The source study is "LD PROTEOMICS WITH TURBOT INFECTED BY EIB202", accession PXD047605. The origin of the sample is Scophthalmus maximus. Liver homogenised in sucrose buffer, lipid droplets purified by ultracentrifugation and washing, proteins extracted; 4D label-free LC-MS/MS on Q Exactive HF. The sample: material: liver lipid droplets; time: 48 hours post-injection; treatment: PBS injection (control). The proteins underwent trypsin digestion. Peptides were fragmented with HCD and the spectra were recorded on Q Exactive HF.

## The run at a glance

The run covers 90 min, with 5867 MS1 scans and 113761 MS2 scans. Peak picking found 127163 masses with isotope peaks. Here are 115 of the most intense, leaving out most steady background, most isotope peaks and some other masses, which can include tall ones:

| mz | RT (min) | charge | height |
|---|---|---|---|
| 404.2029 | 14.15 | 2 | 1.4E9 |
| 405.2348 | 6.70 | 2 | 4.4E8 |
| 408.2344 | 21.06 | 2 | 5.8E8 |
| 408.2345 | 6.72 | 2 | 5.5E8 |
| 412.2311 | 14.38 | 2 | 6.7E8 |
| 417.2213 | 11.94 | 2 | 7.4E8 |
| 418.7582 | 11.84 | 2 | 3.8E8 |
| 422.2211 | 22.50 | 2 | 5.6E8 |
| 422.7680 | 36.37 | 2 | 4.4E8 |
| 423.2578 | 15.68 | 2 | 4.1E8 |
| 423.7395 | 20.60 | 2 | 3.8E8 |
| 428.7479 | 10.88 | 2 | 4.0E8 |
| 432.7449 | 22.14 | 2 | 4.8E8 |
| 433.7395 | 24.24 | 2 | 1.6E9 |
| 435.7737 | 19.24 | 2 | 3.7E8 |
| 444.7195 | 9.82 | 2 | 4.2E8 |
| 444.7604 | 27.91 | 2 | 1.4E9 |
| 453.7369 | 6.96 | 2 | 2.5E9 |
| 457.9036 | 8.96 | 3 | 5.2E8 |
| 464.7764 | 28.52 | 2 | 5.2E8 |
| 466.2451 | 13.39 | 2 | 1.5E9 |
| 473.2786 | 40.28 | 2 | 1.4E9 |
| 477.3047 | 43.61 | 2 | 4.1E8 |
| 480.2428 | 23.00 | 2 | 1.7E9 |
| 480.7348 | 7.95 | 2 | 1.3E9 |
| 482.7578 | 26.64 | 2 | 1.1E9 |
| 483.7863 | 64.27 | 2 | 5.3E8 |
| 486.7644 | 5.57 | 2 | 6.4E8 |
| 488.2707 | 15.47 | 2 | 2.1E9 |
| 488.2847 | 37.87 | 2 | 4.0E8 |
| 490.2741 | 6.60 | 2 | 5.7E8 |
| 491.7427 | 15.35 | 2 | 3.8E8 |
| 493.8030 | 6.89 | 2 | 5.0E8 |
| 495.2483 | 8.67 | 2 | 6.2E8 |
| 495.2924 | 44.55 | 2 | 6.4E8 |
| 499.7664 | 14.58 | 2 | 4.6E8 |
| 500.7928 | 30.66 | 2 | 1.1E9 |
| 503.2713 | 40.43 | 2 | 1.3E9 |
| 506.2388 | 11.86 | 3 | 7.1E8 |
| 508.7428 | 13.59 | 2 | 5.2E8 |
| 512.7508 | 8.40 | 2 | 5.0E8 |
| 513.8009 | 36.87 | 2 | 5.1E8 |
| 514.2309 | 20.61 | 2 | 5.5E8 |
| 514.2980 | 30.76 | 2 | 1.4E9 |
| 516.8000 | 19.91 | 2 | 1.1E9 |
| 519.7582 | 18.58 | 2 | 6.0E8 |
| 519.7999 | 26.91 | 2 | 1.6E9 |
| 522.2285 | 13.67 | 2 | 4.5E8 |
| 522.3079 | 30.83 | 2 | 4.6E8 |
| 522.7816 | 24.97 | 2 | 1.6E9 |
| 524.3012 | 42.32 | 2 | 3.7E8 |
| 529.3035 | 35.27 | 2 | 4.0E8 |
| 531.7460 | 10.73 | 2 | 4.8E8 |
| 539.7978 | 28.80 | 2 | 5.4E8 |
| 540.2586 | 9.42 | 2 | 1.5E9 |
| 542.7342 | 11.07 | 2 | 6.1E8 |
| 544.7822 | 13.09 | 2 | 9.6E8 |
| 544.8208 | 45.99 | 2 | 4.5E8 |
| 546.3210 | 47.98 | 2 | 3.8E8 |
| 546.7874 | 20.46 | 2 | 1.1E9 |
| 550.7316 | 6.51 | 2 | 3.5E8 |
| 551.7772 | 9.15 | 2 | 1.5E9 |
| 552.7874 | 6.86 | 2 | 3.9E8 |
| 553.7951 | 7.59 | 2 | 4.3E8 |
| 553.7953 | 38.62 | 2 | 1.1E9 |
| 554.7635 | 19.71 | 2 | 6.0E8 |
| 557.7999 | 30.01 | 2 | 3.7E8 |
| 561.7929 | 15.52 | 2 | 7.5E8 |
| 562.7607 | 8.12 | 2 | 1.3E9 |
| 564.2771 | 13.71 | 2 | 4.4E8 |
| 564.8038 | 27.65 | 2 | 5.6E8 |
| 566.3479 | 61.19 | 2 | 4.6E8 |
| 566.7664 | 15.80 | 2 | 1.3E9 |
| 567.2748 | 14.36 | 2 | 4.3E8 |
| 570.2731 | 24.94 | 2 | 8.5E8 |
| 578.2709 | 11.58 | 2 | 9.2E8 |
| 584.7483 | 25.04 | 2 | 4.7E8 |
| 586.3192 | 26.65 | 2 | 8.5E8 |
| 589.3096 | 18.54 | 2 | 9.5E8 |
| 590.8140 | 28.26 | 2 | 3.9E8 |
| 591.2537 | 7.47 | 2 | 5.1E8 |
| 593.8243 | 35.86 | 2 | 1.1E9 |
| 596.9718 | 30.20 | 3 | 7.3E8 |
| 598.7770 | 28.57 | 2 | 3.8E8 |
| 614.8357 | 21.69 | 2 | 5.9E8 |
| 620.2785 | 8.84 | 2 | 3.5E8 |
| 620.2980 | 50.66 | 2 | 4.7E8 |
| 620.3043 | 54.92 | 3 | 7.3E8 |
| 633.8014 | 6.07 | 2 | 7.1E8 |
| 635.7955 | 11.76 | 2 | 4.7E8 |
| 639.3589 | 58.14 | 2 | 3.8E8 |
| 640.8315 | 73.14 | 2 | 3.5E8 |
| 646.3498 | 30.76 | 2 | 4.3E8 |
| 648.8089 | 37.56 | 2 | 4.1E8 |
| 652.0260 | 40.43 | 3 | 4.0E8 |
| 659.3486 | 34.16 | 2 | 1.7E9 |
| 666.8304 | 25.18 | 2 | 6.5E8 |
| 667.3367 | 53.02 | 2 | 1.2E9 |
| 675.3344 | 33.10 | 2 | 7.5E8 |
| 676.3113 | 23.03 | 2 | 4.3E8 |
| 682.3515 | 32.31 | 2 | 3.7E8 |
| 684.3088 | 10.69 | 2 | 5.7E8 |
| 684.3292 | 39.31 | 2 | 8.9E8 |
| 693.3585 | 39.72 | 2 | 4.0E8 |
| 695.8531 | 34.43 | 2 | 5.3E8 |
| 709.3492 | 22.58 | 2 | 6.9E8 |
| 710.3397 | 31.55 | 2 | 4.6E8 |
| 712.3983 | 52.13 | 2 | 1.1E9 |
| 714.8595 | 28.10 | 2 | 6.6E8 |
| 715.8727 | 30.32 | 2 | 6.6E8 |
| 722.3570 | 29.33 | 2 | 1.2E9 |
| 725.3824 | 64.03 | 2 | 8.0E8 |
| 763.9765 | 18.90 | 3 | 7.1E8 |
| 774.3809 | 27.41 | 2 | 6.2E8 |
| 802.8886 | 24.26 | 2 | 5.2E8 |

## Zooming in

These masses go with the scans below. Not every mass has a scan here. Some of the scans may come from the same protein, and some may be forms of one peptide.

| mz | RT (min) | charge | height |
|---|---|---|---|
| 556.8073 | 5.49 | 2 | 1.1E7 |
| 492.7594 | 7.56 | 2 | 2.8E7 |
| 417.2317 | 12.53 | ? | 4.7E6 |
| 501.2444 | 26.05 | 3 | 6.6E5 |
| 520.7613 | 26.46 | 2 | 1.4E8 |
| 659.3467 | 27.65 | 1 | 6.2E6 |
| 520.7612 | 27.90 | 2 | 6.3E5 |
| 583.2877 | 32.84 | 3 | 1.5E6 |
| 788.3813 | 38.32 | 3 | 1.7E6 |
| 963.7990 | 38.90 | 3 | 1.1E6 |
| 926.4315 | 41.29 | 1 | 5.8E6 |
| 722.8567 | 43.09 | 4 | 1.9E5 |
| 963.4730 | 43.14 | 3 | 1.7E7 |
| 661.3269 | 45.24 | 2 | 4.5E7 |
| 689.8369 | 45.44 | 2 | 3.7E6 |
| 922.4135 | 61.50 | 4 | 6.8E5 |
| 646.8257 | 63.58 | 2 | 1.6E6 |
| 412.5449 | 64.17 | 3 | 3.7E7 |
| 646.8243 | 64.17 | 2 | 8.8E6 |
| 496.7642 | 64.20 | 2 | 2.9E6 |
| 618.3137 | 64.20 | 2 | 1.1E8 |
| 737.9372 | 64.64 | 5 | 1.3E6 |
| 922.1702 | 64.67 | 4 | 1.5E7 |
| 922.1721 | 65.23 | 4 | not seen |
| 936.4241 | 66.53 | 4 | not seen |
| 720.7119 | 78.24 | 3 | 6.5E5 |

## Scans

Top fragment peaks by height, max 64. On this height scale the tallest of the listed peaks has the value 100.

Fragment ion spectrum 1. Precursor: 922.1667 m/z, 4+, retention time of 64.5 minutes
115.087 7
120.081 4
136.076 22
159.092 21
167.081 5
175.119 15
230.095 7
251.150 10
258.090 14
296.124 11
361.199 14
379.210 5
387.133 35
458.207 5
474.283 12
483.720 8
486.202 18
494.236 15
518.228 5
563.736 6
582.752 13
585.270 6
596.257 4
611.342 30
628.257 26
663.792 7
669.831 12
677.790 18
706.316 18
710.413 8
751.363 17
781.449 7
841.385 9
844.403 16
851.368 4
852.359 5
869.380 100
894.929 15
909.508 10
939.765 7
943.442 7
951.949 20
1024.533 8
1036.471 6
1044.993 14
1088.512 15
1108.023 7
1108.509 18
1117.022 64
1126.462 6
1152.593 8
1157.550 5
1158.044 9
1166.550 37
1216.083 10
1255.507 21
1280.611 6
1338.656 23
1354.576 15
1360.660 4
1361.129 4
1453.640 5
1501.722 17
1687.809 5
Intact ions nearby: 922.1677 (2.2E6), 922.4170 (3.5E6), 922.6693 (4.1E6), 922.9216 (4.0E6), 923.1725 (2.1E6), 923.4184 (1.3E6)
Top candidate: LHQDPDYPC[Carbamidomethyl]EVVGSWNTWYGEQDQAVHLWR (99%)
From: NipSnap-like 1 isoform 3 (SMAX5B_010463, A0A2U9BUI9)
Peak labels: 136.076 is imm. Y; 159.092 is imm. W; 175.119 is y1+; 230.095 is internal PC[Carbamidomethyl]-CO; 251.150 is b2+; 258.090 is internal PC[Carbamidomethyl]; 361.199 is y2+; 379.210 is b3+; 387.133 is internal PC[Carbamidomethyl]E; 474.283 is y3+; 483.720 is b8++; 486.202 is internal PC[Carbamidomethyl]EV; 494.236 is b4+; 563.736 is b9++; 585.270 is internal PC[Carbamidomethyl]EVV; 611.342 is y4+; 628.257 is b10++; 669.831 is y11++; 677.790 is b11++; 706.316 is b6+; 710.413 is y5+; 751.363 is y12++; 781.449 is y6+; 841.385 is a7+; 844.403 is y13++; 851.368 is b7-H2O+; 852.359 is b7-NH3+; 869.380 is b7+; 894.929 is y14++; 909.508 is y7+; 939.765 is y23+++; 943.442 is y15-NH3++; 951.949 is y15++; 1024.533 is y8+; 1036.471 is y16-NH3++; 1044.993 is y16++; 1088.512 is y17++; 1108.509 is y18-NH3++; 1117.022 is y18++; 1126.462 is b9+; 1152.593 is y9+; 1157.550 is y19-H2O++; 1158.044 is y19-NH3++; 1166.550 is y19++; 1216.083 is y20++; 1255.507 is b10+; 1280.611 is y21++; 1338.656 is y11+; 1354.576 is b11+; 1453.640 is b12+; 1501.722 is y12+; 1687.809 is y13+

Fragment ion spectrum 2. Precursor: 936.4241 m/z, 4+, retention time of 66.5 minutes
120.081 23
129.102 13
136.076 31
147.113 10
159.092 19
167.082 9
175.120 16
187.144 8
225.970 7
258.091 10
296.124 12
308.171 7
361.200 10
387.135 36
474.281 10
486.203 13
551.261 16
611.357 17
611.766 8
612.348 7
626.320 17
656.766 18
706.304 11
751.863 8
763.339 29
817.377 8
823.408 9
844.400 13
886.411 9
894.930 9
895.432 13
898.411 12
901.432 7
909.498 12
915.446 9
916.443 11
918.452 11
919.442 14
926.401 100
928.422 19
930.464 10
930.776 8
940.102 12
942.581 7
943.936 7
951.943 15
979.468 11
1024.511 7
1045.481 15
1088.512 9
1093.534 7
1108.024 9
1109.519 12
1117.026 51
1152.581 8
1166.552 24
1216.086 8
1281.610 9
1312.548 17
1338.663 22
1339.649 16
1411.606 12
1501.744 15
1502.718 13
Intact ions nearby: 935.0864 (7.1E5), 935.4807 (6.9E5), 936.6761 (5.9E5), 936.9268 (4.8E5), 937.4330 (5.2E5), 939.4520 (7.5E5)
Top candidate: LH[Carbamidomethyl]QDPDYPC[Carbamidomethyl]EVVGSWNTWYGEQDQAVHLWR (50%); or [Carbamidomethyl]-LHQDPDYPC[Carbamidomethyl]EVVGSWNTWYGEQDQAVHLWR (25%)
From: NipSnap-like 1 isoform 3 (SMAX5B_010463, A0A2U9BUI9), if the peptide is right
Peak labels, assuming the first: 136.076 is imm. Y; 159.092 is imm. W; 175.120 is y1+; 258.091 is internal PC[Carbamidomethyl]; 308.171 is b2+; 361.200 is y2+; 387.135 is internal PC[Carbamidomethyl]E; 474.281 is y3+; 486.203 is internal PC[Carbamidomethyl]EV; 551.261 is b4+; 656.766 is b10++; 706.304 is b11++; 763.339 is b6+; 844.400 is y13++; 886.411 is y14-NH3++; 894.930 is y14++; 895.432 is y14++ isotope; 898.411 is a7+; 909.498 is y7+; 926.401 is b7+; 951.943 is y15++; 1088.512 is y17++; 1108.024 is y18-H2O++; 1117.026 is y18++; 1152.581 is y9+; 1166.552 is y19++; 1216.086 is y20++; 1281.610 is y10+; 1312.548 is b10+; 1338.663 is y11+; 1411.606 is b11+; 1501.744 is y12+

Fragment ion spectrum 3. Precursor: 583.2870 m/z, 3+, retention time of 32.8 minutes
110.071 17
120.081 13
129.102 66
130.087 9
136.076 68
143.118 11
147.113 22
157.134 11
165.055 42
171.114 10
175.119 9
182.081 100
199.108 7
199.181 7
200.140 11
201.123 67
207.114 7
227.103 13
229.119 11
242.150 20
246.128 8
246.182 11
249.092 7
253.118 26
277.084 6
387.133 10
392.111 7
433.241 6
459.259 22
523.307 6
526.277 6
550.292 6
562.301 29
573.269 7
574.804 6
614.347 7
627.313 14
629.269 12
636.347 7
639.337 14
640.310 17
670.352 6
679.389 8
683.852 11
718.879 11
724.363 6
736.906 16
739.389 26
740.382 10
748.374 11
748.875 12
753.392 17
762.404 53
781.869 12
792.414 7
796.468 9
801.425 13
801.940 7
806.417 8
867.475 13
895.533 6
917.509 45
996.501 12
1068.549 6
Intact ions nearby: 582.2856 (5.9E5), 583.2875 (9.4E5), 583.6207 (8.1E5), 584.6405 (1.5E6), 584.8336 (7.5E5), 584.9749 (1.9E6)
Top candidate: IQFHNVKPEC[Carbamidomethyl]LEAY (99%)
From: NipSnap-like 1 isoform 3 (SMAX5B_010463, A0A2U9BUI9)
Peak labels: 110.071 is imm. H; 120.081 is imm. F; 136.076 is imm. Y; 182.081 is y1+; 242.150 is b2+; 253.118 is y2+; 387.133 is internal PEC[Carbamidomethyl]; 526.277 is b4+; 627.313 is b10++; 683.852 is b11++; 739.389 is b6+; 748.374 is b12++; 748.875 is b12++ isotope; 867.475 is b7+

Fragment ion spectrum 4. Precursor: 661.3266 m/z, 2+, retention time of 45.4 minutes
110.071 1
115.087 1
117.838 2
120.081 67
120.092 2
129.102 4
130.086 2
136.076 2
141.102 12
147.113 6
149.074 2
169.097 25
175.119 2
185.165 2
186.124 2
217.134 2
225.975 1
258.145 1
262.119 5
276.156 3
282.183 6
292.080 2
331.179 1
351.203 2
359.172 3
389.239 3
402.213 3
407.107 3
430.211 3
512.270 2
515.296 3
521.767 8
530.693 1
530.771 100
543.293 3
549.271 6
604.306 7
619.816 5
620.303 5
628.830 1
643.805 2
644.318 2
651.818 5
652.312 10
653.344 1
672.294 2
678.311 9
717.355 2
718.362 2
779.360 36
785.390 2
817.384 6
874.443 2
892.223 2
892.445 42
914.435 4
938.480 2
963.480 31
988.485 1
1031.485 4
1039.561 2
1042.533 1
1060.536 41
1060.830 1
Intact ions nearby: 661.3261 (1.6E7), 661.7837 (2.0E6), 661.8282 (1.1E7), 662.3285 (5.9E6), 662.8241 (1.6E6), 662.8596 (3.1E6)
Top candidate: GGFPALTEC[Carbamidomethyl]LEK (99%)
From: NipSnap-like 1 isoform 3 (SMAX5B_010463, A0A2U9BUI9)
Peak labels: 120.081 is imm. F; 129.102 is y1-H2O+; 130.086 is y1-NH3+; 141.102 is internal PA-CO; 147.113 is y1+; 169.097 is internal PA; 258.145 is y2-H2O+; 262.119 is b3+; 276.156 is y2+; 282.183 is internal PAL; 331.179 is a4+; 359.172 is b4+; 389.239 is y3+; 402.213 is a5+; 430.211 is b5+; 512.270 is internal PALTE; 515.296 is a6+; 521.767 is y9-H2O++; 530.771 is y9++; 543.293 is b6+; 549.271 is y4+; 604.306 is y10++; 678.311 is y5+; 779.360 is y6+; 874.443 is y7-H2O+; 892.445 is y7+; 963.480 is y8+; 1042.533 is y9-H2O+; 1060.536 is y9+

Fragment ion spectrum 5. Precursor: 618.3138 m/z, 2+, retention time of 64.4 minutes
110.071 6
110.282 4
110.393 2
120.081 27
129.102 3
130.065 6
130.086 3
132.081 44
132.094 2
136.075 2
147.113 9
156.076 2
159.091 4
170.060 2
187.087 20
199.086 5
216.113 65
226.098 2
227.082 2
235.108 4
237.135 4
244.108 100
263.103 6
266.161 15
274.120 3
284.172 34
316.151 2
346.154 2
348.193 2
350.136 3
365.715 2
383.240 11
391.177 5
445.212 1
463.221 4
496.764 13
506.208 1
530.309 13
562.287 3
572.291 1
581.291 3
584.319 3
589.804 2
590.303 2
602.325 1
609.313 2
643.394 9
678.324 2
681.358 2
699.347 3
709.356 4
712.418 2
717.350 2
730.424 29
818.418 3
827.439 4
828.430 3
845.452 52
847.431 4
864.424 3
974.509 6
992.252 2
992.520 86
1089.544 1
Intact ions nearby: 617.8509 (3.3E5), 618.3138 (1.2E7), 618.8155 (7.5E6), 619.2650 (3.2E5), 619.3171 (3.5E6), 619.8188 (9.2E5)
Top candidate: GWFDSLFVHK (99%)
From: NipSnap-like 1 isoform 3 (SMAX5B_010463, A0A2U9BUI9)
Peak labels: 110.071 is imm. H; 120.081 is imm. F; 129.102 is y1-H2O+; 130.086 is y1-NH3+; 147.113 is y1+; 159.091 is imm. W; 216.113 is a2+; 226.098 is b2-H2O+; 235.108 is internal FD-CO; 237.135 is internal VH; 244.108 is b2+; 263.103 is internal FD; 266.161 is y2-H2O+; 284.172 is y2+; 316.151 is internal DSL; 348.193 is internal SLF; 350.136 is internal FDS; 365.715 is y6++; 383.240 is y3+; 391.177 is b3+; 463.221 is internal FDSL; 496.764 is y8++; 506.208 is b4+; 530.309 is y4+; 581.291 is y9-NH3++; 589.804 is y9++; 590.303 is y9++ isotope; 609.313 is precursor-H2O++; 643.394 is y5+; 712.418 is y6-H2O+; 730.424 is y6+; 827.439 is y7-H2O+; 828.430 is y7-NH3+; 845.452 is y7+; 974.509 is y8-H2O+; 992.520 is y8+

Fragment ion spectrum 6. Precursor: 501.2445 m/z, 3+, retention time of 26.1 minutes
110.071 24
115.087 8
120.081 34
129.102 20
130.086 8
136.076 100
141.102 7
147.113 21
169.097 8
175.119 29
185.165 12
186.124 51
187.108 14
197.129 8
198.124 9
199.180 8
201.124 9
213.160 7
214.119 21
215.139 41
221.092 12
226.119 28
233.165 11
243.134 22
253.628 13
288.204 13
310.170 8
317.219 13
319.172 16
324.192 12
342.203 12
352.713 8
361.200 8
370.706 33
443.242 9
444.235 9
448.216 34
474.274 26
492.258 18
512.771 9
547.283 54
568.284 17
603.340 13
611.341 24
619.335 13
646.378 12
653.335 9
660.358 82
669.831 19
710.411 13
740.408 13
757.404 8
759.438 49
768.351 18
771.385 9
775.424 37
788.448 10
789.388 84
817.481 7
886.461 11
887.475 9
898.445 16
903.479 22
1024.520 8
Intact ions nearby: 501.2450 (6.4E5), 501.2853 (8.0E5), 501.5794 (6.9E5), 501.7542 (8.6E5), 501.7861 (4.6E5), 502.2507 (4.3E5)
Compared with scan 1, the neutral mass is about 2183.93 Da lighter. Shared peaks include that scan's y1+, y2+, y4+, y5+ and y11++.
Top candidate: YGEQDQAVHLWR (98%)
From: NipSnap-like 1 isoform 3 (SMAX5B_010463, A0A2U9BUI9)
Peak labels: 110.071 is imm. H; 136.076 is imm. Y; 175.119 is y1+; 221.092 is b2+; 361.200 is y2+; 512.771 is y8++; 568.284 is y9-NH3++; 611.341 is y4+; 669.831 is y11++; 710.411 is y5+

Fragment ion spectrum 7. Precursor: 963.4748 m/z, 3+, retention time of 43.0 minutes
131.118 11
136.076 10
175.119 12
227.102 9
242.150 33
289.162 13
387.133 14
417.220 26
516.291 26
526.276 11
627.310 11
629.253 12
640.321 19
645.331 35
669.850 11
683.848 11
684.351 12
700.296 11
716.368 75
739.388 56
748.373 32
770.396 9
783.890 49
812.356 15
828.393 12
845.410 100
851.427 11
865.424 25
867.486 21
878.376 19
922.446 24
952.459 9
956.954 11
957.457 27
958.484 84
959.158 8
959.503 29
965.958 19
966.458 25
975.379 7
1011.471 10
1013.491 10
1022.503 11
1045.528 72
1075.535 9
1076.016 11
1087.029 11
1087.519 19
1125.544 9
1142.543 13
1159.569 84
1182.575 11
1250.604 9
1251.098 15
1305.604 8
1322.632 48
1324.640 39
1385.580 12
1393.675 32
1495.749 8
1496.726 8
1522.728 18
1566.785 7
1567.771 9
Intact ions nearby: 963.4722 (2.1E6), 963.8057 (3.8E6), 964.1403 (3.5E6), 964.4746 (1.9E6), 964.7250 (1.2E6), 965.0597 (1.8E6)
Compared with scan 3, the neutral mass is about 1140.56 Da heavier. Shared peaks include scan 3's b2+, b4+, b6+, b7+, b10++, b11++ and b12++. Moved by the same mass: that scan's y1+ to 1322.632 (y11+ here), y2+ to 1393.675 (y12+ here).
Top candidate: IQFHNVKPEC[Carbamidomethyl]LEAYNSLEAEVQNR (99%)
From: NipSnap-like 1 isoform 3 (SMAX5B_010463, A0A2U9BUI9)
Peak labels: 136.076 is imm. Y; 175.119 is y1+; 227.102 is internal PE; 242.150 is b2+; 289.162 is y2+; 387.133 is internal PEC[Carbamidomethyl]; 417.220 is y3+; 516.291 is y4+; 526.276 is b4+; 627.310 is b10++; 640.321 is b5+; 645.331 is y5+; 683.848 is b11++; 684.351 is b11++ isotope; 700.296 is internal PEC[Carbamidomethyl]LEA; 716.368 is y6+; 739.388 is b6+; 748.373 is b12++; 783.890 is b13++; 828.393 is y7-NH3+; 845.410 is y7+; 865.424 is b14++; 867.486 is b7+; 922.446 is b15++; 956.954 is b16-H2O++; 957.457 is precursor-H2O+++; 958.484 is y8+; 965.958 is b16++; 966.458 is b16++ isotope; 1011.471 is y17++; 1013.491 is b17-H2O++; 1022.503 is b17++; 1045.528 is y9+; 1087.029 is b18++; 1142.543 is y10-NH3+; 1159.569 is y10+; 1250.604 is y21++; 1251.098 is y21++ isotope; 1305.604 is y11-NH3+; 1322.632 is y11+; 1393.675 is y12+; 1495.749 is b12+; 1522.728 is y13+; 1566.785 is b13+

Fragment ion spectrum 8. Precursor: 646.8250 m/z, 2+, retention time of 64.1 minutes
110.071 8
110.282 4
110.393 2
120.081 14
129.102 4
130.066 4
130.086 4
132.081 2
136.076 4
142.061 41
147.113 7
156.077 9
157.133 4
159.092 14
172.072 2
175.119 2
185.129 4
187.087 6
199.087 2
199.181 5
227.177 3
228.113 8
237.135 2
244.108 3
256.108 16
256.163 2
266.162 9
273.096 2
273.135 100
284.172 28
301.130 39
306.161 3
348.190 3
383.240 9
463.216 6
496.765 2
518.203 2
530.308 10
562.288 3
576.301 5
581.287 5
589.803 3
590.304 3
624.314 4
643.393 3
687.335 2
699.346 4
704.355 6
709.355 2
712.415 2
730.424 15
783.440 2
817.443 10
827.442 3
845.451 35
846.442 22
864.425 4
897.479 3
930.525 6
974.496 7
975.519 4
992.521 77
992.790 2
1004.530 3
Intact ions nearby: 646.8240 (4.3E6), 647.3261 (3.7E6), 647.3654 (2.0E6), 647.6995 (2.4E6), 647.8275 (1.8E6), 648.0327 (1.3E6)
Against scan 5, this peptide measures about 57.02 Da heavier. Recurring here: scan 5's y3+, y4+, y5+, y6+, y7+, y8+, y8++ and y9++. Moved by the same mass: scan 5's b2+ to 301.130.
Top candidate: [Carbamidomethyl]-GWFDSLFVHK (80%)
From: NipSnap-like 1 isoform 3 (SMAX5B_010463, A0A2U9BUI9), if the peptide is right
Peak labels: 110.071 is imm. H; 120.081 is imm. F; 129.102 is y1-H2O+; 130.086 is y1-NH3+; 147.113 is y1+; 159.092 is imm. W; 237.135 is internal VH; 266.162 is y2-H2O+; 273.135 is a2+; 284.172 is y2+; 301.130 is b2+; 348.190 is internal SLF; 383.240 is y3+; 463.216 is internal FDSL; 496.765 is y8++; 530.308 is y4+; 581.287 is y9-NH3++; 589.803 is y9++; 590.304 is y9++ isotope; 643.393 is y5+; 712.415 is y6-H2O+; 730.424 is y6+; 827.442 is y7-H2O+; 845.451 is y7+; 992.521 is y8+

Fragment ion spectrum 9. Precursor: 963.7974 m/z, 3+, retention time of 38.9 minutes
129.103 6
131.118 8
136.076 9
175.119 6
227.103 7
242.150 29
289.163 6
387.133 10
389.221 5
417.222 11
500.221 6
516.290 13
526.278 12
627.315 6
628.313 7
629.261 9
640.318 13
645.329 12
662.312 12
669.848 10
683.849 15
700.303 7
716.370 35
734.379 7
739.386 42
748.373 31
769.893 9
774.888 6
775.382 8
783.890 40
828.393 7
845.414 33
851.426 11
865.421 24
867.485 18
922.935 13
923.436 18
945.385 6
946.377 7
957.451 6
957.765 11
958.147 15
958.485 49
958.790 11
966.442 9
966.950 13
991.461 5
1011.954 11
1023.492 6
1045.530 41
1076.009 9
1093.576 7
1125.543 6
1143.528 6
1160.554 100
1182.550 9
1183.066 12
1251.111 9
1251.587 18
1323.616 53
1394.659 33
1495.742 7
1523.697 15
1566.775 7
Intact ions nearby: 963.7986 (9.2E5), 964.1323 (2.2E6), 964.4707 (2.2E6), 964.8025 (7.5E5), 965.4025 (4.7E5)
Against scan 7, this peptide measures about 0.97 Da heavier. The peaks in common include that scan's y2+, y3+, y4+, y5+, y6+, y7+, y8+ and y9+. Moved by the same mass, divided by the ion's charge: that scan's b15++ to 922.935, b16++ to 966.442, y10+ to 1160.554, y11+ to 1323.616, y12+ to 1394.659.
Top candidate: IQFHNVKPEC[Carbamidomethyl]LEAYN[Deamidated]SLEAEVQNR (99%)
From: NipSnap-like 1 isoform 3 (SMAX5B_010463, A0A2U9BUI9)
Peak labels: 136.076 is imm. Y; 175.119 is y1+; 227.103 is internal PE; 242.150 is b2+; 289.163 is y2+; 387.133 is internal PEC[Carbamidomethyl]; 389.221 is b3+; 417.222 is y3+; 500.221 is internal PEC[Carbamidomethyl]L; 516.290 is y4+; 526.278 is b4+; 627.315 is b10++; 628.313 is y5-NH3+; 629.261 is internal PEC[Carbamidomethyl]LE; 640.318 is b5+; 645.329 is y5+; 662.312 is y11++; 683.849 is b11++; 716.370 is y6+; 739.386 is b6+; 748.373 is b12++; 774.888 is b13-H2O++; 775.382 is b13-NH3++; 783.890 is b13++; 828.393 is y7-NH3+; 845.414 is y7+; 865.421 is b14++; 867.485 is b7+; 922.935 is b15++; 923.436 is b15++ isotope; 957.451 is b16-H2O++; 958.485 is y8+; 966.442 is b16++; 966.950 is b16++ isotope; 1011.954 is y17++; 1045.530 is y9+; 1076.009 is y18++; 1093.576 is b9+; 1125.543 is y19++; 1143.528 is y10-NH3+; 1160.554 is y10+; 1182.550 is y20++; 1323.616 is y11+; 1394.659 is y12+; 1495.742 is b12+; 1523.697 is y13+; 1566.775 is b13+

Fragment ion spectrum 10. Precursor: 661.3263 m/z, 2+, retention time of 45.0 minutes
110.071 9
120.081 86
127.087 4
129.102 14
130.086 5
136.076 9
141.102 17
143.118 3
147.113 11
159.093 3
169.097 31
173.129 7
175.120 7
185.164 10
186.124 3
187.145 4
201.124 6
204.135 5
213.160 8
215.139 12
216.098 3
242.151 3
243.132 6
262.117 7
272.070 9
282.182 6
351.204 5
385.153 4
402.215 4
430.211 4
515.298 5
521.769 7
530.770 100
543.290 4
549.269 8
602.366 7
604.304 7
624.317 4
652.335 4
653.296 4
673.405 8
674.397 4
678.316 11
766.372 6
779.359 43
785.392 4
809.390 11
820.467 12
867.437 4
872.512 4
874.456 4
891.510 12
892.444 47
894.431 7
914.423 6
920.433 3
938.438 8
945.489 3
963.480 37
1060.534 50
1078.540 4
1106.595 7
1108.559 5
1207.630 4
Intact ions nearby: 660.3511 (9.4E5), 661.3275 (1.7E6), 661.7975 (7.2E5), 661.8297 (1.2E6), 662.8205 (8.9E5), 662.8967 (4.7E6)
The same precursor as scan 4 and at about the same time. Recurring here: scan 4's y4+, y5+, y6+, y7+, y8+, y9+, y9++ and y10++.
Top candidate: GGFPALTEC[Carbamidomethyl]LEK (99%)
From: NipSnap-like 1 isoform 3 (SMAX5B_010463, A0A2U9BUI9)
Peak labels: 120.081 is imm. F; 129.102 is y1-H2O+; 130.086 is y1-NH3+; 141.102 is internal PA-CO; 147.113 is y1+; 169.097 is internal PA; 187.145 is internal LT-CO; 215.139 is internal LT; 243.132 is internal LE; 262.117 is b3+; 282.182 is internal PAL; 402.215 is a5+; 430.211 is b5+; 515.298 is a6+; 521.769 is y9-H2O++; 530.770 is y9++; 543.290 is b6+; 549.269 is y4+; 604.304 is y10++; 678.316 is y5+; 779.359 is y6+; 892.444 is y7+; 963.480 is y8+; 1060.534 is y9+

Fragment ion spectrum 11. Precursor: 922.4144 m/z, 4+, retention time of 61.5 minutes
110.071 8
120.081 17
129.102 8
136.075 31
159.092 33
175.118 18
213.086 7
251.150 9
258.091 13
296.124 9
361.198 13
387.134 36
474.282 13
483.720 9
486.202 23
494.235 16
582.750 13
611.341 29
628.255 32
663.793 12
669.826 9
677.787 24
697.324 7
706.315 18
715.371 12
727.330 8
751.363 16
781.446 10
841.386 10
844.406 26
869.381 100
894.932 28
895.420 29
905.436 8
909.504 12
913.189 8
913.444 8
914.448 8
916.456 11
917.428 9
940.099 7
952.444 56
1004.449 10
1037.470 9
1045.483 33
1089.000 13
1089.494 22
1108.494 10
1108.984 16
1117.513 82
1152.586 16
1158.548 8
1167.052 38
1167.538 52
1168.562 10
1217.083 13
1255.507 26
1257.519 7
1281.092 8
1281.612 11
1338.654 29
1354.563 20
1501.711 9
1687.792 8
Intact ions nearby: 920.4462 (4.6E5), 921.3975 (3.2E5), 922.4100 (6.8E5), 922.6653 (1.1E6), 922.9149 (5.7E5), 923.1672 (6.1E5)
Relative to scan 1, this peptide measures about 0.99 Da heavier. The peaks in common include scan 1's y9+, y11+, y11++, y12+, y12++, y13+, y13++ and y14++. Shifted by that mass, divided by the ion's charge: scan 1's y15++ to 952.444, y16++ to 1045.483, y17++ to 1089.000, y18++ to 1117.513, y19++ to 1167.052.
Top candidate: LHQDPDYPC[Carbamidomethyl]EVVGSWN[Deamidated]TWYGEQDQAVHLWR (95%)
From: NipSnap-like 1 isoform 3 (SMAX5B_010463, A0A2U9BUI9)
Peak labels: 110.071 is imm. H; 136.075 is imm. Y; 159.092 is imm. W; 175.118 is y1+; 213.086 is internal DP; 251.150 is b2+; 258.091 is internal PC[Carbamidomethyl]; 361.198 is y2+; 387.134 is internal PC[Carbamidomethyl]E; 474.282 is y3+; 483.720 is b8++; 486.202 is internal PC[Carbamidomethyl]EV; 494.235 is b4+; 611.341 is y4+; 628.255 is b10++; 669.826 is y11++; 677.787 is b11++; 697.324 is y16+++; 706.315 is b6+; 727.330 is b12++; 751.363 is y12++; 781.446 is y6+; 841.386 is a7+; 844.406 is y13++; 869.381 is b7+; 894.932 is y14++; 909.504 is y7+; 940.099 is y23+++; 952.444 is y15++; 1045.483 is y16++; 1089.000 is y17++; 1089.494 is y17++ isotope; 1108.494 is y18-H2O++; 1108.984 is y18-NH3++; 1117.513 is y18++; 1152.586 is y9+; 1167.052 is y19++; 1255.507 is b10+; 1281.092 is y21++; 1281.612 is y10+; 1338.654 is y11+; 1354.563 is b11+; 1501.711 is y12+; 1687.792 is y13+

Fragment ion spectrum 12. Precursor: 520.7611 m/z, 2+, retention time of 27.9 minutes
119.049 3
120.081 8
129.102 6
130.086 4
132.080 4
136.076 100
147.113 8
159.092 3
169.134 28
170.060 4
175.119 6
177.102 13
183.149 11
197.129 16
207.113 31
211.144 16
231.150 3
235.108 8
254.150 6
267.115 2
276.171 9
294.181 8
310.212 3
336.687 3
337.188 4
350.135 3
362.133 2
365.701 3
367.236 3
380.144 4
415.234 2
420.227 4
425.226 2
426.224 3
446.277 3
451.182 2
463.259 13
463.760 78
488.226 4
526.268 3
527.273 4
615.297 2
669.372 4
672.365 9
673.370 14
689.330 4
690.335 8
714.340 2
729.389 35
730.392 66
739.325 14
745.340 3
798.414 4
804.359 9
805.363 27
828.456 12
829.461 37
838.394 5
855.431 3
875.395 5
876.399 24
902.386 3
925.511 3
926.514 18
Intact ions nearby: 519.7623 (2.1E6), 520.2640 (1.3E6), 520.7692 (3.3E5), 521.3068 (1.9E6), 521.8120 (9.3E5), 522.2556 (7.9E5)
Top candidate: NQEYLAFR (55%); or ETMRPMFK with an M+1 precursor (10%)
From: NipSnap-like 1 isoform 3 (SMAX5B_010463, A0A2U9BUI9), if the peptide is right
Peak labels, assuming the first: 120.081 is imm. F; 136.076 is imm. Y; 175.119 is y1+; 669.372 is y5+; 798.414 is y6+
Apparently also in the isolation window: YADYTMFK, charge 2, m/z 519.73; its peaks: 147.113 is y1+; 235.108 is b2+; 294.181 is y2+; 350.135 is b3+; 526.268 is y4+; 689.330 is y5+; 804.359 is y6+; 875.395 is y7+

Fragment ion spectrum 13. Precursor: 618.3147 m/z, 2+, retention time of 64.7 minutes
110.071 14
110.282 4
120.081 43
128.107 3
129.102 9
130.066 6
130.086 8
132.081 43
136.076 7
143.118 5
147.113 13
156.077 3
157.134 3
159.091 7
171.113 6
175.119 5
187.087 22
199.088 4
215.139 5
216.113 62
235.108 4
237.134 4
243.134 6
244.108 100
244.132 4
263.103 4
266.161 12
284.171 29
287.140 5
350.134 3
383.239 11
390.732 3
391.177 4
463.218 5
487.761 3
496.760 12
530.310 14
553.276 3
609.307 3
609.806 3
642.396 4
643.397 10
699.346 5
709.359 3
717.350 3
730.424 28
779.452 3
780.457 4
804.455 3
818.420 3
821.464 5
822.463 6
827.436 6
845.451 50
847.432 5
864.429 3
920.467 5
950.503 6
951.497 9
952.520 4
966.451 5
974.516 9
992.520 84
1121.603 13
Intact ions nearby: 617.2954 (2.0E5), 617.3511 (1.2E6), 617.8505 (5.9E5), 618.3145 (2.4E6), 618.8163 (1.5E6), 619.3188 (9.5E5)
The same precursor as scan 5 and at about the same time. Recurring here: that scan's y2+, y3+, y4+, y5+, y6+, y7+, y8+ and y8++.
Top candidate: GWFDSLFVHK (99%)
From: NipSnap-like 1 isoform 3 (SMAX5B_010463, A0A2U9BUI9)
Peak labels: 110.071 is imm. H; 120.081 is imm. F; 129.102 is y1-H2O+; 130.086 is y1-NH3+; 147.113 is y1+; 159.091 is imm. W; 216.113 is a2+; 235.108 is internal FD-CO; 237.134 is internal VH; 244.108 is b2+; 263.103 is internal FD; 266.161 is y2-H2O+; 284.171 is y2+; 350.134 is internal FDS; 383.239 is y3+; 391.177 is b3+; 463.218 is internal FDSL; 487.761 is y8-H2O++; 496.760 is y8++; 530.310 is y4+; 609.307 is precursor-H2O++; 609.806 is precursor-NH3++; 643.397 is y5+; 730.424 is y6+; 827.436 is y7-H2O+; 845.451 is y7+; 974.516 is y8-H2O+; 992.520 is y8+

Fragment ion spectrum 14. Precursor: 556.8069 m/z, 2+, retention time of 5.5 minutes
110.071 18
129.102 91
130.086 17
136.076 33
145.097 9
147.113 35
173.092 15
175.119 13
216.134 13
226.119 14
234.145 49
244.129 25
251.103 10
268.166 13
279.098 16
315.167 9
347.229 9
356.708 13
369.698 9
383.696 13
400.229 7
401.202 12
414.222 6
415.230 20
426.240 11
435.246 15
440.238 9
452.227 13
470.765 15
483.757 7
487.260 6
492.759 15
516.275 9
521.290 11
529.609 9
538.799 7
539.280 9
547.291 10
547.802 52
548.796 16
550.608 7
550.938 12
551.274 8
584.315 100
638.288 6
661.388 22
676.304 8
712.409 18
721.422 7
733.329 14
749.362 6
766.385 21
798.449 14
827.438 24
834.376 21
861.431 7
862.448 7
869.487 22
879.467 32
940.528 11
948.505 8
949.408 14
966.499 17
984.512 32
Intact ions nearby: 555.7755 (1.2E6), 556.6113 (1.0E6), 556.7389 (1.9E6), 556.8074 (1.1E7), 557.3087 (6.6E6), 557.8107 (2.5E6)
Top candidate: KDAHSNLLSK (99%)
From: NipSnap-like 1 isoform 3 (SMAX5B_010463, A0A2U9BUI9)
Peak labels: 110.071 is imm. H; 129.102 is y1-H2O+; 130.086 is y1-NH3+; 147.113 is y1+; 216.134 is a2+; 226.119 is b2-H2O+; 234.145 is y2+; 244.129 is b2+; 315.167 is b3+; 347.229 is y3+; 383.696 is b7++; 426.240 is y8-H2O++; 435.246 is y8++; 440.238 is b8++; 452.227 is b4+; 483.757 is b9++; 492.759 is y9++; 547.802 is precursor-H2O++; 661.388 is y6+; 749.362 is b7-NH3+; 766.385 is b7+; 798.449 is y7+; 862.448 is b8-NH3+; 869.487 is y8+; 879.467 is b8+; 966.499 is b9+; 984.512 is y9+

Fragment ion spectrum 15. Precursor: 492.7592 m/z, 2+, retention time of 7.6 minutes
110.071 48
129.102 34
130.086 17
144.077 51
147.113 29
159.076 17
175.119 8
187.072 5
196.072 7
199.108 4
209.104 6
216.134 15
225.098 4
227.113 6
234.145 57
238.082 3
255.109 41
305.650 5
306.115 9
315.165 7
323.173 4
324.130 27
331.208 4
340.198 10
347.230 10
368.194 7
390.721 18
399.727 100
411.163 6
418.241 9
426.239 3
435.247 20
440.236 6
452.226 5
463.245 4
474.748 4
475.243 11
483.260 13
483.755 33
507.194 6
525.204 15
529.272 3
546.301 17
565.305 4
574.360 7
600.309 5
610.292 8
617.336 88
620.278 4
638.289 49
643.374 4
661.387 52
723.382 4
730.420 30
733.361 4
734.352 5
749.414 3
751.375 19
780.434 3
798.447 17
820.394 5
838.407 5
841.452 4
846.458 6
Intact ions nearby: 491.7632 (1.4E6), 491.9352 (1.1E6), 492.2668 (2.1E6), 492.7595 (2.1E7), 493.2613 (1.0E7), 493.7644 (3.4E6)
Against scan 14, this peptide measures about 128.10 Da lighter. The peaks in common include that scan's y1+, y2+, y3+, y6+, y7+ and y8++. Shifted by that mass: that scan's b3+ to 187.072 (b2+ here), b4+ to 324.130 (b3+ here), b7+ to 638.289 (b6+ here), b8+ to 751.375 (b7+ here), b9+ to 838.407 (b8+ here).
Top candidate: DAHSNLLSK (99%)
From: NipSnap-like 1 isoform 3 (SMAX5B_010463, A0A2U9BUI9)
Peak labels: 110.071 is imm. H; 129.102 is y1-H2O+; 130.086 is y1-NH3+; 147.113 is y1+; 159.076 is a2+; 187.072 is b2+; 209.104 is internal AH; 216.134 is y2-H2O+; 225.098 is internal HS; 234.145 is y2+; 315.165 is internal SNL; 324.130 is b3+; 347.230 is y3+; 390.721 is y7-H2O++; 399.727 is y7++; 411.163 is b4+; 426.239 is y8-H2O++; 435.247 is y8++; 452.226 is internal HSNL; 483.755 is precursor-H2O++; 507.194 is b5-H2O+; 525.204 is b5+; 574.360 is y5+; 610.292 is a6+; 620.278 is b6-H2O+; 638.289 is b6+; 643.374 is y6-H2O+; 661.387 is y6+; 723.382 is a7+; 733.361 is b7-H2O+; 734.352 is b7-NH3+; 751.375 is b7+; 780.434 is y7-H2O+; 798.447 is y7+; 820.394 is b8-H2O+; 838.407 is b8+

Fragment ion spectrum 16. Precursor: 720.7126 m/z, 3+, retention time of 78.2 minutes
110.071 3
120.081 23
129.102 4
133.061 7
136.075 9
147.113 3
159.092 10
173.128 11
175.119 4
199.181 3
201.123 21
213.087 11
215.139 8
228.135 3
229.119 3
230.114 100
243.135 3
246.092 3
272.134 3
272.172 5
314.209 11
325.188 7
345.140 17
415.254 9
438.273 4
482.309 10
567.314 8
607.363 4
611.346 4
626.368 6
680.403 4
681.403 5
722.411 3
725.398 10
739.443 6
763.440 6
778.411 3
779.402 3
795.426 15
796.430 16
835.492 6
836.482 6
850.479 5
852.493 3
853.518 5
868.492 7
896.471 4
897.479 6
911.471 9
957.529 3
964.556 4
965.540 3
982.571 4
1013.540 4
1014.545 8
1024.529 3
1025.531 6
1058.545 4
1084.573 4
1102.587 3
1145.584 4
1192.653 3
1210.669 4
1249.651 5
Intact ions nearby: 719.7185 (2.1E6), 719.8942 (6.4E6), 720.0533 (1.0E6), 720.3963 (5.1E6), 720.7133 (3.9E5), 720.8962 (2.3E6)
Top candidate: RN[Deamidated]QLLLEFSFWNEPLPR (95%)
From: NipSnap-like 1 isoform 3 (SMAX5B_010463, A0A2U9BUI9)
Peak labels: 120.081 is imm. F; 159.092 is imm. W; 175.119 is y1+; 272.134 is b2+; 272.172 is y2+; 482.309 is y4+; 611.346 is y5+; 626.368 is b5+; 722.411 is b6-NH3+; 725.398 is y6+; 739.443 is b6+; 850.479 is b7-H2O+; 868.492 is b7+; 911.471 is y7+; 1058.545 is y8+; 1084.573 is b9-H2O+; 1102.587 is b9+; 1145.584 is y9+; 1249.651 is b10+

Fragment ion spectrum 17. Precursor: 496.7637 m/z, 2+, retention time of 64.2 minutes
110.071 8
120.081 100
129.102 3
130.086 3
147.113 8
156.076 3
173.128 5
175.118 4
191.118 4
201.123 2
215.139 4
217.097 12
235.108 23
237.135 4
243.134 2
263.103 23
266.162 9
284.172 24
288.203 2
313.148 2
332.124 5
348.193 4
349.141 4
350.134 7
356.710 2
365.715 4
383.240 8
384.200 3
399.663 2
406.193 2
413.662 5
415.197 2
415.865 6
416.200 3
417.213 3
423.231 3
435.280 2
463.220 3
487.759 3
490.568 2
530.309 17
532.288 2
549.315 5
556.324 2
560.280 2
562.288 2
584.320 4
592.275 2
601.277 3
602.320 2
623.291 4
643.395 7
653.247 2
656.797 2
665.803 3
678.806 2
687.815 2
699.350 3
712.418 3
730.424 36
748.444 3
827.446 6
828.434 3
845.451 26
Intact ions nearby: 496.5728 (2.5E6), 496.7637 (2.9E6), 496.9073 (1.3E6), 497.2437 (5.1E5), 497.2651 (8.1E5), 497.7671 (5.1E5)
Relative to scan 5, this peptide measures about 243.10 Da lighter. The two peak together, so the shorter may have broken off the longer in the ion source. The peaks in common include that scan's y1+, y2+, y3+, y4+, y5+, y6+, y6++ and y7+. Moved by the same mass: scan 5's b4+ to 263.103 (b2+ here).
Top candidate: FDSLFVHK (99%)
From: NipSnap-like 1 isoform 3 (SMAX5B_010463, A0A2U9BUI9)
Peak labels: 110.071 is imm. H; 120.081 is imm. F; 129.102 is y1-H2O+; 130.086 is y1-NH3+; 147.113 is y1+; 173.128 is internal SL-CO; 201.123 is internal SL; 235.108 is a2+; 237.135 is internal VH; 263.103 is b2+; 266.162 is y2-H2O+; 284.172 is y2+; 332.124 is b3-H2O+; 348.193 is internal SLF; 350.134 is b3+; 356.710 is y6-H2O++; 365.715 is y6++; 383.240 is y3+; 384.200 is internal FVH; 423.231 is y7++; 463.220 is b4+; 487.759 is precursor-H2O++; 530.309 is y4+; 592.275 is b5-H2O+; 643.395 is y5+; 712.418 is y6-H2O+; 730.424 is y6+; 827.446 is y7-H2O+; 845.451 is y7+

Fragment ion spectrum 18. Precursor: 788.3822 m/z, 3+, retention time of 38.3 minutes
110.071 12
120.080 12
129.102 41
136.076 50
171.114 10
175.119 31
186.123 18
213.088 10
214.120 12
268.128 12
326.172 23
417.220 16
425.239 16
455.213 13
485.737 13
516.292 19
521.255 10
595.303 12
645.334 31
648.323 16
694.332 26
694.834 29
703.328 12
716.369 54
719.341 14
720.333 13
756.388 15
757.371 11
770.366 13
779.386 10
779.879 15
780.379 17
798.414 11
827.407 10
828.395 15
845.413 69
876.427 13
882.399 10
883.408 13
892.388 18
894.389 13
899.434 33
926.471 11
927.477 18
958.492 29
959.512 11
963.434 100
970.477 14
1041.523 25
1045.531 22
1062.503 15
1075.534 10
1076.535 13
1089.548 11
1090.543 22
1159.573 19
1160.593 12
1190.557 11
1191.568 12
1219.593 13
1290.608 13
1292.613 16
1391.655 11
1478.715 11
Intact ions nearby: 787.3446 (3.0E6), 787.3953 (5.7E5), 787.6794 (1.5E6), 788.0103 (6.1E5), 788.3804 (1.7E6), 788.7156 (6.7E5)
Against scan 7, the neutral mass is about 525.28 Da lighter. Recurring here: that scan's y3+, y4+, y5+, y6+, y7+, y8+, y9+ and y10+. Moved by the same mass, divided by the ion's charge: scan 7's b12+ to 970.477 (b8+ here), b12++ to 485.737 (b8++ here), b13++ to 521.255 (b9++ here), b16++ to 703.328 (b12++ here).
Top candidate: NVKPEC[Carbamidomethyl]LEAYNSLEAEVQNR (99%)
From: NipSnap-like 1 isoform 3 (SMAX5B_010463, A0A2U9BUI9)
Peak labels: 136.076 is imm. Y; 175.119 is y1+; 186.123 is a2+; 214.120 is b2+; 417.220 is y3+; 485.737 is b8++; 516.292 is y4+; 521.255 is b9++; 645.334 is y5+; 703.328 is b12++; 716.369 is y6+; 827.407 is y7-H2O+; 828.395 is y7-NH3+; 845.413 is y7+; 958.492 is y8+; 970.477 is b8+; 1045.531 is y9+; 1159.573 is y10+

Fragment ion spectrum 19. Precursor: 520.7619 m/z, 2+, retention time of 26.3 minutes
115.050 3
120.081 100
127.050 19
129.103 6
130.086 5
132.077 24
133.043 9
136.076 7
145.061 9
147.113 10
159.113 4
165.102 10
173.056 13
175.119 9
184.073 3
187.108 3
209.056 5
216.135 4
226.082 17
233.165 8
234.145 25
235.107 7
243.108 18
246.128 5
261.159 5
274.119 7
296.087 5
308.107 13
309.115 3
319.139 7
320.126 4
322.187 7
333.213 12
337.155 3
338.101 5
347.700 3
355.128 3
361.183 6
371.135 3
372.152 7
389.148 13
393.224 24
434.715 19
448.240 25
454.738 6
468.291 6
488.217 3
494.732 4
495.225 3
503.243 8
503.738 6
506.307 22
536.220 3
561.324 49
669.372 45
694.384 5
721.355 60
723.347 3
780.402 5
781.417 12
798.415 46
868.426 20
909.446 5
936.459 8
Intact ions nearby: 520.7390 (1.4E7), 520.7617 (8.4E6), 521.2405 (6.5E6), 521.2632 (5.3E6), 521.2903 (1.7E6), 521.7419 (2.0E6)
Top candidate: NQEYLAFR (99%)
From: NipSnap-like 1 isoform 3 (SMAX5B_010463, A0A2U9BUI9)
Peak labels: 120.081 is imm. F; 136.076 is imm. Y; 175.119 is y1+; 226.082 is b2-NH3+; 243.108 is b2+; 322.187 is y2+; 355.128 is b3-NH3+; 372.152 is b3+; 393.224 is y3+; 454.738 is y7-H2O++; 506.307 is y4+; 669.372 is y5+; 780.402 is y6-H2O+; 798.415 is y6+; 909.446 is y7-NH3+
Apparently also in the isolation window: GDFC[Carbamidomethyl]IDVSK, charge 2, m/z 520.74; its peaks: 147.113 is y1+; 173.056 is b2+; 234.145 is y2+; 320.126 is b3+; 333.213 is y3+; 448.240 is y4+; 561.324 is y5+; 721.355 is y6+; 868.426 is y7+

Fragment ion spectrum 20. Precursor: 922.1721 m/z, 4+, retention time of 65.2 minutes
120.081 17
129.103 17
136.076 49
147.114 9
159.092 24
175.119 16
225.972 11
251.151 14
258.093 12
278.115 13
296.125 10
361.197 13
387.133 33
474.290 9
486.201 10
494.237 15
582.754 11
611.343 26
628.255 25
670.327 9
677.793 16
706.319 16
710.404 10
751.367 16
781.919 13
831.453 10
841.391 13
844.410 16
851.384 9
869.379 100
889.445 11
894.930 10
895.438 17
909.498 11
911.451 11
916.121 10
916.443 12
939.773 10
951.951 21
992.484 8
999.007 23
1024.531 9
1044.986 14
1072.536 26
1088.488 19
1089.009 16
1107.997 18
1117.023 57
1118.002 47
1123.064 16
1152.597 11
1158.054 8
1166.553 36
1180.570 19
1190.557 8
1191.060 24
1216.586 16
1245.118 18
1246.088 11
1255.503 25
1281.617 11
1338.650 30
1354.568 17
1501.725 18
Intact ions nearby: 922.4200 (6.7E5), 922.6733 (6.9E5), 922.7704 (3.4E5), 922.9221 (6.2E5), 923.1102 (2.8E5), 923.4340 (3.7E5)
The same precursor as scan 1. Recurring here: scan 1's y13++, y14++, y15++, y16++, y17++, y18++, y19++ and y23+++.
Top candidate: LHQDPDYPC[Carbamidomethyl]EVVGSWNTWYGEQDQAVHLWR (99%)
From: NipSnap-like 1 isoform 3 (SMAX5B_010463, A0A2U9BUI9)
Peak labels: 136.076 is imm. Y; 159.092 is imm. W; 175.119 is y1+; 251.151 is b2+; 258.093 is internal PC[Carbamidomethyl]; 361.197 is y2+; 387.133 is internal PC[Carbamidomethyl]E; 474.290 is y3+; 486.201 is internal PC[Carbamidomethyl]EV; 494.237 is b4+; 611.343 is y4+; 628.255 is b10++; 677.793 is b11++; 706.319 is b6+; 710.404 is y5+; 751.367 is y12++; 841.391 is a7+; 844.410 is y13++; 851.384 is b7-H2O+; 869.379 is b7+; 894.930 is y14++; 895.438 is y14++ isotope; 909.498 is y7+; 939.773 is y23+++; 951.951 is y15++; 1024.531 is y8+; 1044.986 is y16++; 1088.488 is y17++; 1107.997 is y18-H2O++; 1117.023 is y18++; 1152.597 is y9+; 1158.054 is y19-NH3++; 1166.553 is y19++; 1255.503 is b10+; 1281.617 is y10+; 1338.650 is y11+; 1354.568 is b11+; 1501.725 is y12+

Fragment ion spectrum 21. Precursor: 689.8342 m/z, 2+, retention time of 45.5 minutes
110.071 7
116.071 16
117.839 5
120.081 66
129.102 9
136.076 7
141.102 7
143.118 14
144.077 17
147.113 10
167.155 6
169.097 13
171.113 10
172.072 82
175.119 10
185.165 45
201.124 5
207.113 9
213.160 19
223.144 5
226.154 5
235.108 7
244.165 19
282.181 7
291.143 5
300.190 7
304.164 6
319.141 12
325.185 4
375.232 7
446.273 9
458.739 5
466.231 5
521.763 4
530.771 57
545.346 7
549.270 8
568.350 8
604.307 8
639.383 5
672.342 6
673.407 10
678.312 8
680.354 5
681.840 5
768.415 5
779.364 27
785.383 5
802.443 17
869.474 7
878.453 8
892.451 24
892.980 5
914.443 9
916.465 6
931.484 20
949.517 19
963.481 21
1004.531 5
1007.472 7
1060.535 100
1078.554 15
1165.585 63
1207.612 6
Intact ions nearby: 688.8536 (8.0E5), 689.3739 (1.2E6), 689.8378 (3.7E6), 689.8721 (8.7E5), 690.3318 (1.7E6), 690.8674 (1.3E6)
Relative to scan 4, the neutral mass is about 57.02 Da heavier. The peaks in common include that scan's y4+, y5+, y6+, y7+, y8+, y9+, y9++ and y10++. Moved by the same mass: that scan's b3+ to 319.141.
Top candidate: [Carbamidomethyl]-GGFPALTEC[Carbamidomethyl]LEK (60%)
From: NipSnap-like 1 isoform 3 (SMAX5B_010463, A0A2U9BUI9), if the peptide is right
Peak labels: 120.081 is imm. F; 129.102 is y1-H2O+; 141.102 is internal PA-CO; 144.077 is a2+; 147.113 is y1+; 169.097 is internal PA; 172.072 is b2+; 282.181 is internal PAL; 291.143 is a3+; 319.141 is b3+; 521.763 is y9-H2O++; 530.771 is y9++; 549.270 is y4+; 604.307 is y10++; 678.312 is y5+; 779.364 is y6+; 892.451 is y7+; 963.481 is y8+; 1060.535 is y9+; 1207.612 is y10+

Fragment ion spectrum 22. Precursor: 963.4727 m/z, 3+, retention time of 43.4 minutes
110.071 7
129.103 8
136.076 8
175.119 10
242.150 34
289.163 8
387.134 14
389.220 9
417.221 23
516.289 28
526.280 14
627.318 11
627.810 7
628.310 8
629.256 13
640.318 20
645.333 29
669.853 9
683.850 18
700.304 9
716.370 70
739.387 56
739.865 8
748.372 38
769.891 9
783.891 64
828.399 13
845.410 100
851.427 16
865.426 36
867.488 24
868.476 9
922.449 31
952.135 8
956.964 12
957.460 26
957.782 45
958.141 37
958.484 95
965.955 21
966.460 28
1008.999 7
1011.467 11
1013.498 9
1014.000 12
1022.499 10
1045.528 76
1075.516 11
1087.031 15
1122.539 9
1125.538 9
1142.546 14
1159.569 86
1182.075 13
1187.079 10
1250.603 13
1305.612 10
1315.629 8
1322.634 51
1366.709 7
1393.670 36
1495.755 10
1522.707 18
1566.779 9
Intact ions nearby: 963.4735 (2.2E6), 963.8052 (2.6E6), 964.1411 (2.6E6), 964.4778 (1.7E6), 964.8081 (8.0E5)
Same precursor as scan 7 and at about the same time. Shared peaks include scan 7's y8+, y9+, y10+, y11+, y12+, y13+, y17++ and y21++.
Top candidate: IQFHNVKPEC[Carbamidomethyl]LEAYNSLEAEVQNR (99%)
From: NipSnap-like 1 isoform 3 (SMAX5B_010463, A0A2U9BUI9)
Peak labels: 110.071 is imm. H; 136.076 is imm. Y; 175.119 is y1+; 242.150 is b2+; 289.163 is y2+; 387.134 is internal PEC[Carbamidomethyl]; 389.220 is b3+; 417.221 is y3+; 516.289 is y4+; 526.280 is b4+; 627.318 is b10++; 628.310 is y5-NH3+; 640.318 is b5+; 645.333 is y5+; 683.850 is b11++; 716.370 is y6+; 739.387 is b6+; 739.865 is b12-NH3++; 748.372 is b12++; 783.891 is b13++; 828.399 is y7-NH3+; 845.410 is y7+; 865.426 is b14++; 867.488 is b7+; 922.449 is b15++; 956.964 is b16-H2O++; 957.460 is precursor-H2O+++; 957.782 is precursor-NH3+++; 958.484 is y8+; 965.955 is b16++; 966.460 is b16++ isotope; 1011.467 is y17++; 1013.498 is b17-H2O++; 1014.000 is b17-NH3++; 1022.499 is b17++; 1045.528 is y9+; 1075.516 is y18++; 1087.031 is b18++; 1122.539 is b19++; 1142.546 is y10-NH3+; 1159.569 is y10+; 1182.075 is y20++; 1187.079 is b20++; 1250.603 is y21++; 1305.612 is y11-NH3+; 1315.629 is y22-NH3++; 1322.634 is y11+; 1366.709 is b11+; 1393.670 is y12+; 1495.755 is b12+; 1522.707 is y13+; 1566.779 is b13+

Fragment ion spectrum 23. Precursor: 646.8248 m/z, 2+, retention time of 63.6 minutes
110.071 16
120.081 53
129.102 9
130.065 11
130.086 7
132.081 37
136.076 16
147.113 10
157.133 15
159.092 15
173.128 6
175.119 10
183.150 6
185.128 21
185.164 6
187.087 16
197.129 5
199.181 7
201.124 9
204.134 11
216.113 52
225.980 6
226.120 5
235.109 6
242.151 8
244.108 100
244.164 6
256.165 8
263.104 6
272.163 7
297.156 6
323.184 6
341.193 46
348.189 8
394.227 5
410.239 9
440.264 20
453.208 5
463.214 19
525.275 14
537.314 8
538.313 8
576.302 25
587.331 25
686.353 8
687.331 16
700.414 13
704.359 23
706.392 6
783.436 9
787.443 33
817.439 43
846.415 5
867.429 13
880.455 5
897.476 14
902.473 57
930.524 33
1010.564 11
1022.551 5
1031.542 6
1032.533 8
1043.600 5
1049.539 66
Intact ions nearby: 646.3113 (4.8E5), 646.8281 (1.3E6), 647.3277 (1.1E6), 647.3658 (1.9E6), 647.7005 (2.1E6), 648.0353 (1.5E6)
Against scan 13, the neutral mass is about 57.02 Da heavier. Recurring here: scan 13's b2+ and y1+. Shifted by that mass: that scan's y2+ to 341.193, y3+ to 440.264, y4+ to 587.331, y5+ to 700.414, y6+ to 787.443.
Top candidate: GWFDSLFVH[Carbamidomethyl]K (75%)
From: NipSnap-like 1 isoform 3 (SMAX5B_010463, A0A2U9BUI9), if the peptide is right
Peak labels: 110.071 is imm. H; 120.081 is imm. F; 129.102 is y1-H2O+; 130.086 is y1-NH3+; 147.113 is y1+; 159.092 is imm. W; 173.128 is internal SL-CO; 201.124 is internal SL; 216.113 is a2+; 235.109 is internal FD-CO; 244.108 is b2+; 263.104 is internal FD; 323.184 is y2-H2O+; 341.193 is y2+; 348.189 is internal SLF; 394.227 is y6++; 440.264 is y3+; 525.275 is y8++; 587.331 is y4+; 700.414 is y5+; 787.443 is y6+; 902.473 is y7+; 1049.539 is y8+

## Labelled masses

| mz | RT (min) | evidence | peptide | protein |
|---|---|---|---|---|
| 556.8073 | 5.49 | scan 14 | KDAHSNLLSK | NipSnap-like 1 isoform 3 (A0A2U9BUI9) |
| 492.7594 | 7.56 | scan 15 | DAHSNLLSK | NipSnap-like 1 isoform 3 (A0A2U9BUI9) |
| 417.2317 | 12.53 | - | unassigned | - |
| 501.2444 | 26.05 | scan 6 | YGEQDQAVHLWR | NipSnap-like 1 isoform 3 (A0A2U9BUI9) |
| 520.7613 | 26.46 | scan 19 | NQEYLAFR | NipSnap-like 1 isoform 3 (A0A2U9BUI9) |
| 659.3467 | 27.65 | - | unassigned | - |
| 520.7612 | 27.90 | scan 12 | NQEYLAFR (uncertain) | NipSnap-like 1 isoform 3 (A0A2U9BUI9), if the peptide is right |
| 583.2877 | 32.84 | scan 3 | IQFHNVKPEC[Carbamidomethyl]LEAY | NipSnap-like 1 isoform 3 (A0A2U9BUI9) |
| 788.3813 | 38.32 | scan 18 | NVKPEC[Carbamidomethyl]LEAYNSLEAEVQNR | NipSnap-like 1 isoform 3 (A0A2U9BUI9) |
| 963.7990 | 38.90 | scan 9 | IQFHNVKPEC[Carbamidomethyl]LEAYN[Deamidated]SLEAEVQNR | NipSnap-like 1 isoform 3 (A0A2U9BUI9) |
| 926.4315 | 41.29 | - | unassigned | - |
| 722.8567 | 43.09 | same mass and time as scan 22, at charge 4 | IQFHNVKPEC[Carbamidomethyl]LEAYNSLEAEVQNR | NipSnap-like 1 isoform 3 (A0A2U9BUI9) |
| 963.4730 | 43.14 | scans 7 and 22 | IQFHNVKPEC[Carbamidomethyl]LEAYNSLEAEVQNR | NipSnap-like 1 isoform 3 (A0A2U9BUI9) |
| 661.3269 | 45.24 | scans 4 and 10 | GGFPALTEC[Carbamidomethyl]LEK | NipSnap-like 1 isoform 3 (A0A2U9BUI9) |
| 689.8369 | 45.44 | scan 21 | [Carbamidomethyl]-GGFPALTEC[Carbamidomethyl]LEK (uncertain) | NipSnap-like 1 isoform 3 (A0A2U9BUI9), if the peptide is right |
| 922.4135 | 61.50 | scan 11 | LHQDPDYPC[Carbamidomethyl]EVVGSWN[Deamidated]TWYGEQDQAVHLWR | NipSnap-like 1 isoform 3 (A0A2U9BUI9) |
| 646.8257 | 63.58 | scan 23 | GWFDSLFVH[Carbamidomethyl]K (uncertain) | NipSnap-like 1 isoform 3 (A0A2U9BUI9), if the peptide is right |
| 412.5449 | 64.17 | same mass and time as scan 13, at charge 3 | GWFDSLFVHK | NipSnap-like 1 isoform 3 (A0A2U9BUI9) |
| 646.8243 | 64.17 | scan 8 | [Carbamidomethyl]-GWFDSLFVHK (uncertain) | NipSnap-like 1 isoform 3 (A0A2U9BUI9), if the peptide is right |
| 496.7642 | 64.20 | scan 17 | FDSLFVHK | NipSnap-like 1 isoform 3 (A0A2U9BUI9) |
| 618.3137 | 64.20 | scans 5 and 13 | GWFDSLFVHK | NipSnap-like 1 isoform 3 (A0A2U9BUI9) |
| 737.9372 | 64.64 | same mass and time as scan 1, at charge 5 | LHQDPDYPC[Carbamidomethyl]EVVGSWNTWYGEQDQAVHLWR | NipSnap-like 1 isoform 3 (A0A2U9BUI9) |
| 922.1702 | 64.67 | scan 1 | LHQDPDYPC[Carbamidomethyl]EVVGSWNTWYGEQDQAVHLWR | NipSnap-like 1 isoform 3 (A0A2U9BUI9) |
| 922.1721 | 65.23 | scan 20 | LHQDPDYPC[Carbamidomethyl]EVVGSWNTWYGEQDQAVHLWR | NipSnap-like 1 isoform 3 (A0A2U9BUI9) |
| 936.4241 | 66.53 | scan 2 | LH[Carbamidomethyl]QDPDYPC[Carbamidomethyl]EVVGSWNTWYGEQDQAVHLWR (only a guess) | NipSnap-like 1 isoform 3 (A0A2U9BUI9), if the peptide is right |
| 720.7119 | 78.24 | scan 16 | RN[Deamidated]QLLLEFSFWNEPLPR | NipSnap-like 1 isoform 3 (A0A2U9BUI9) |

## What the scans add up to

- Scans 1, 3, 4, 5, 6, 7, 9, 10, 11, 13, 14, 15, 16, 17, 18, 19, 20 and 22: 12 peptides of NipSnap-like 1 isoform 3 (SMAX5B_010463, A0A2U9BUI9). These scans cover residues 35-44, 49-58, 67-120, 123-134, 138-145 and 156-172 of its 277 residues. Scans 2, 8, 12, 21 and 23 may belong here too.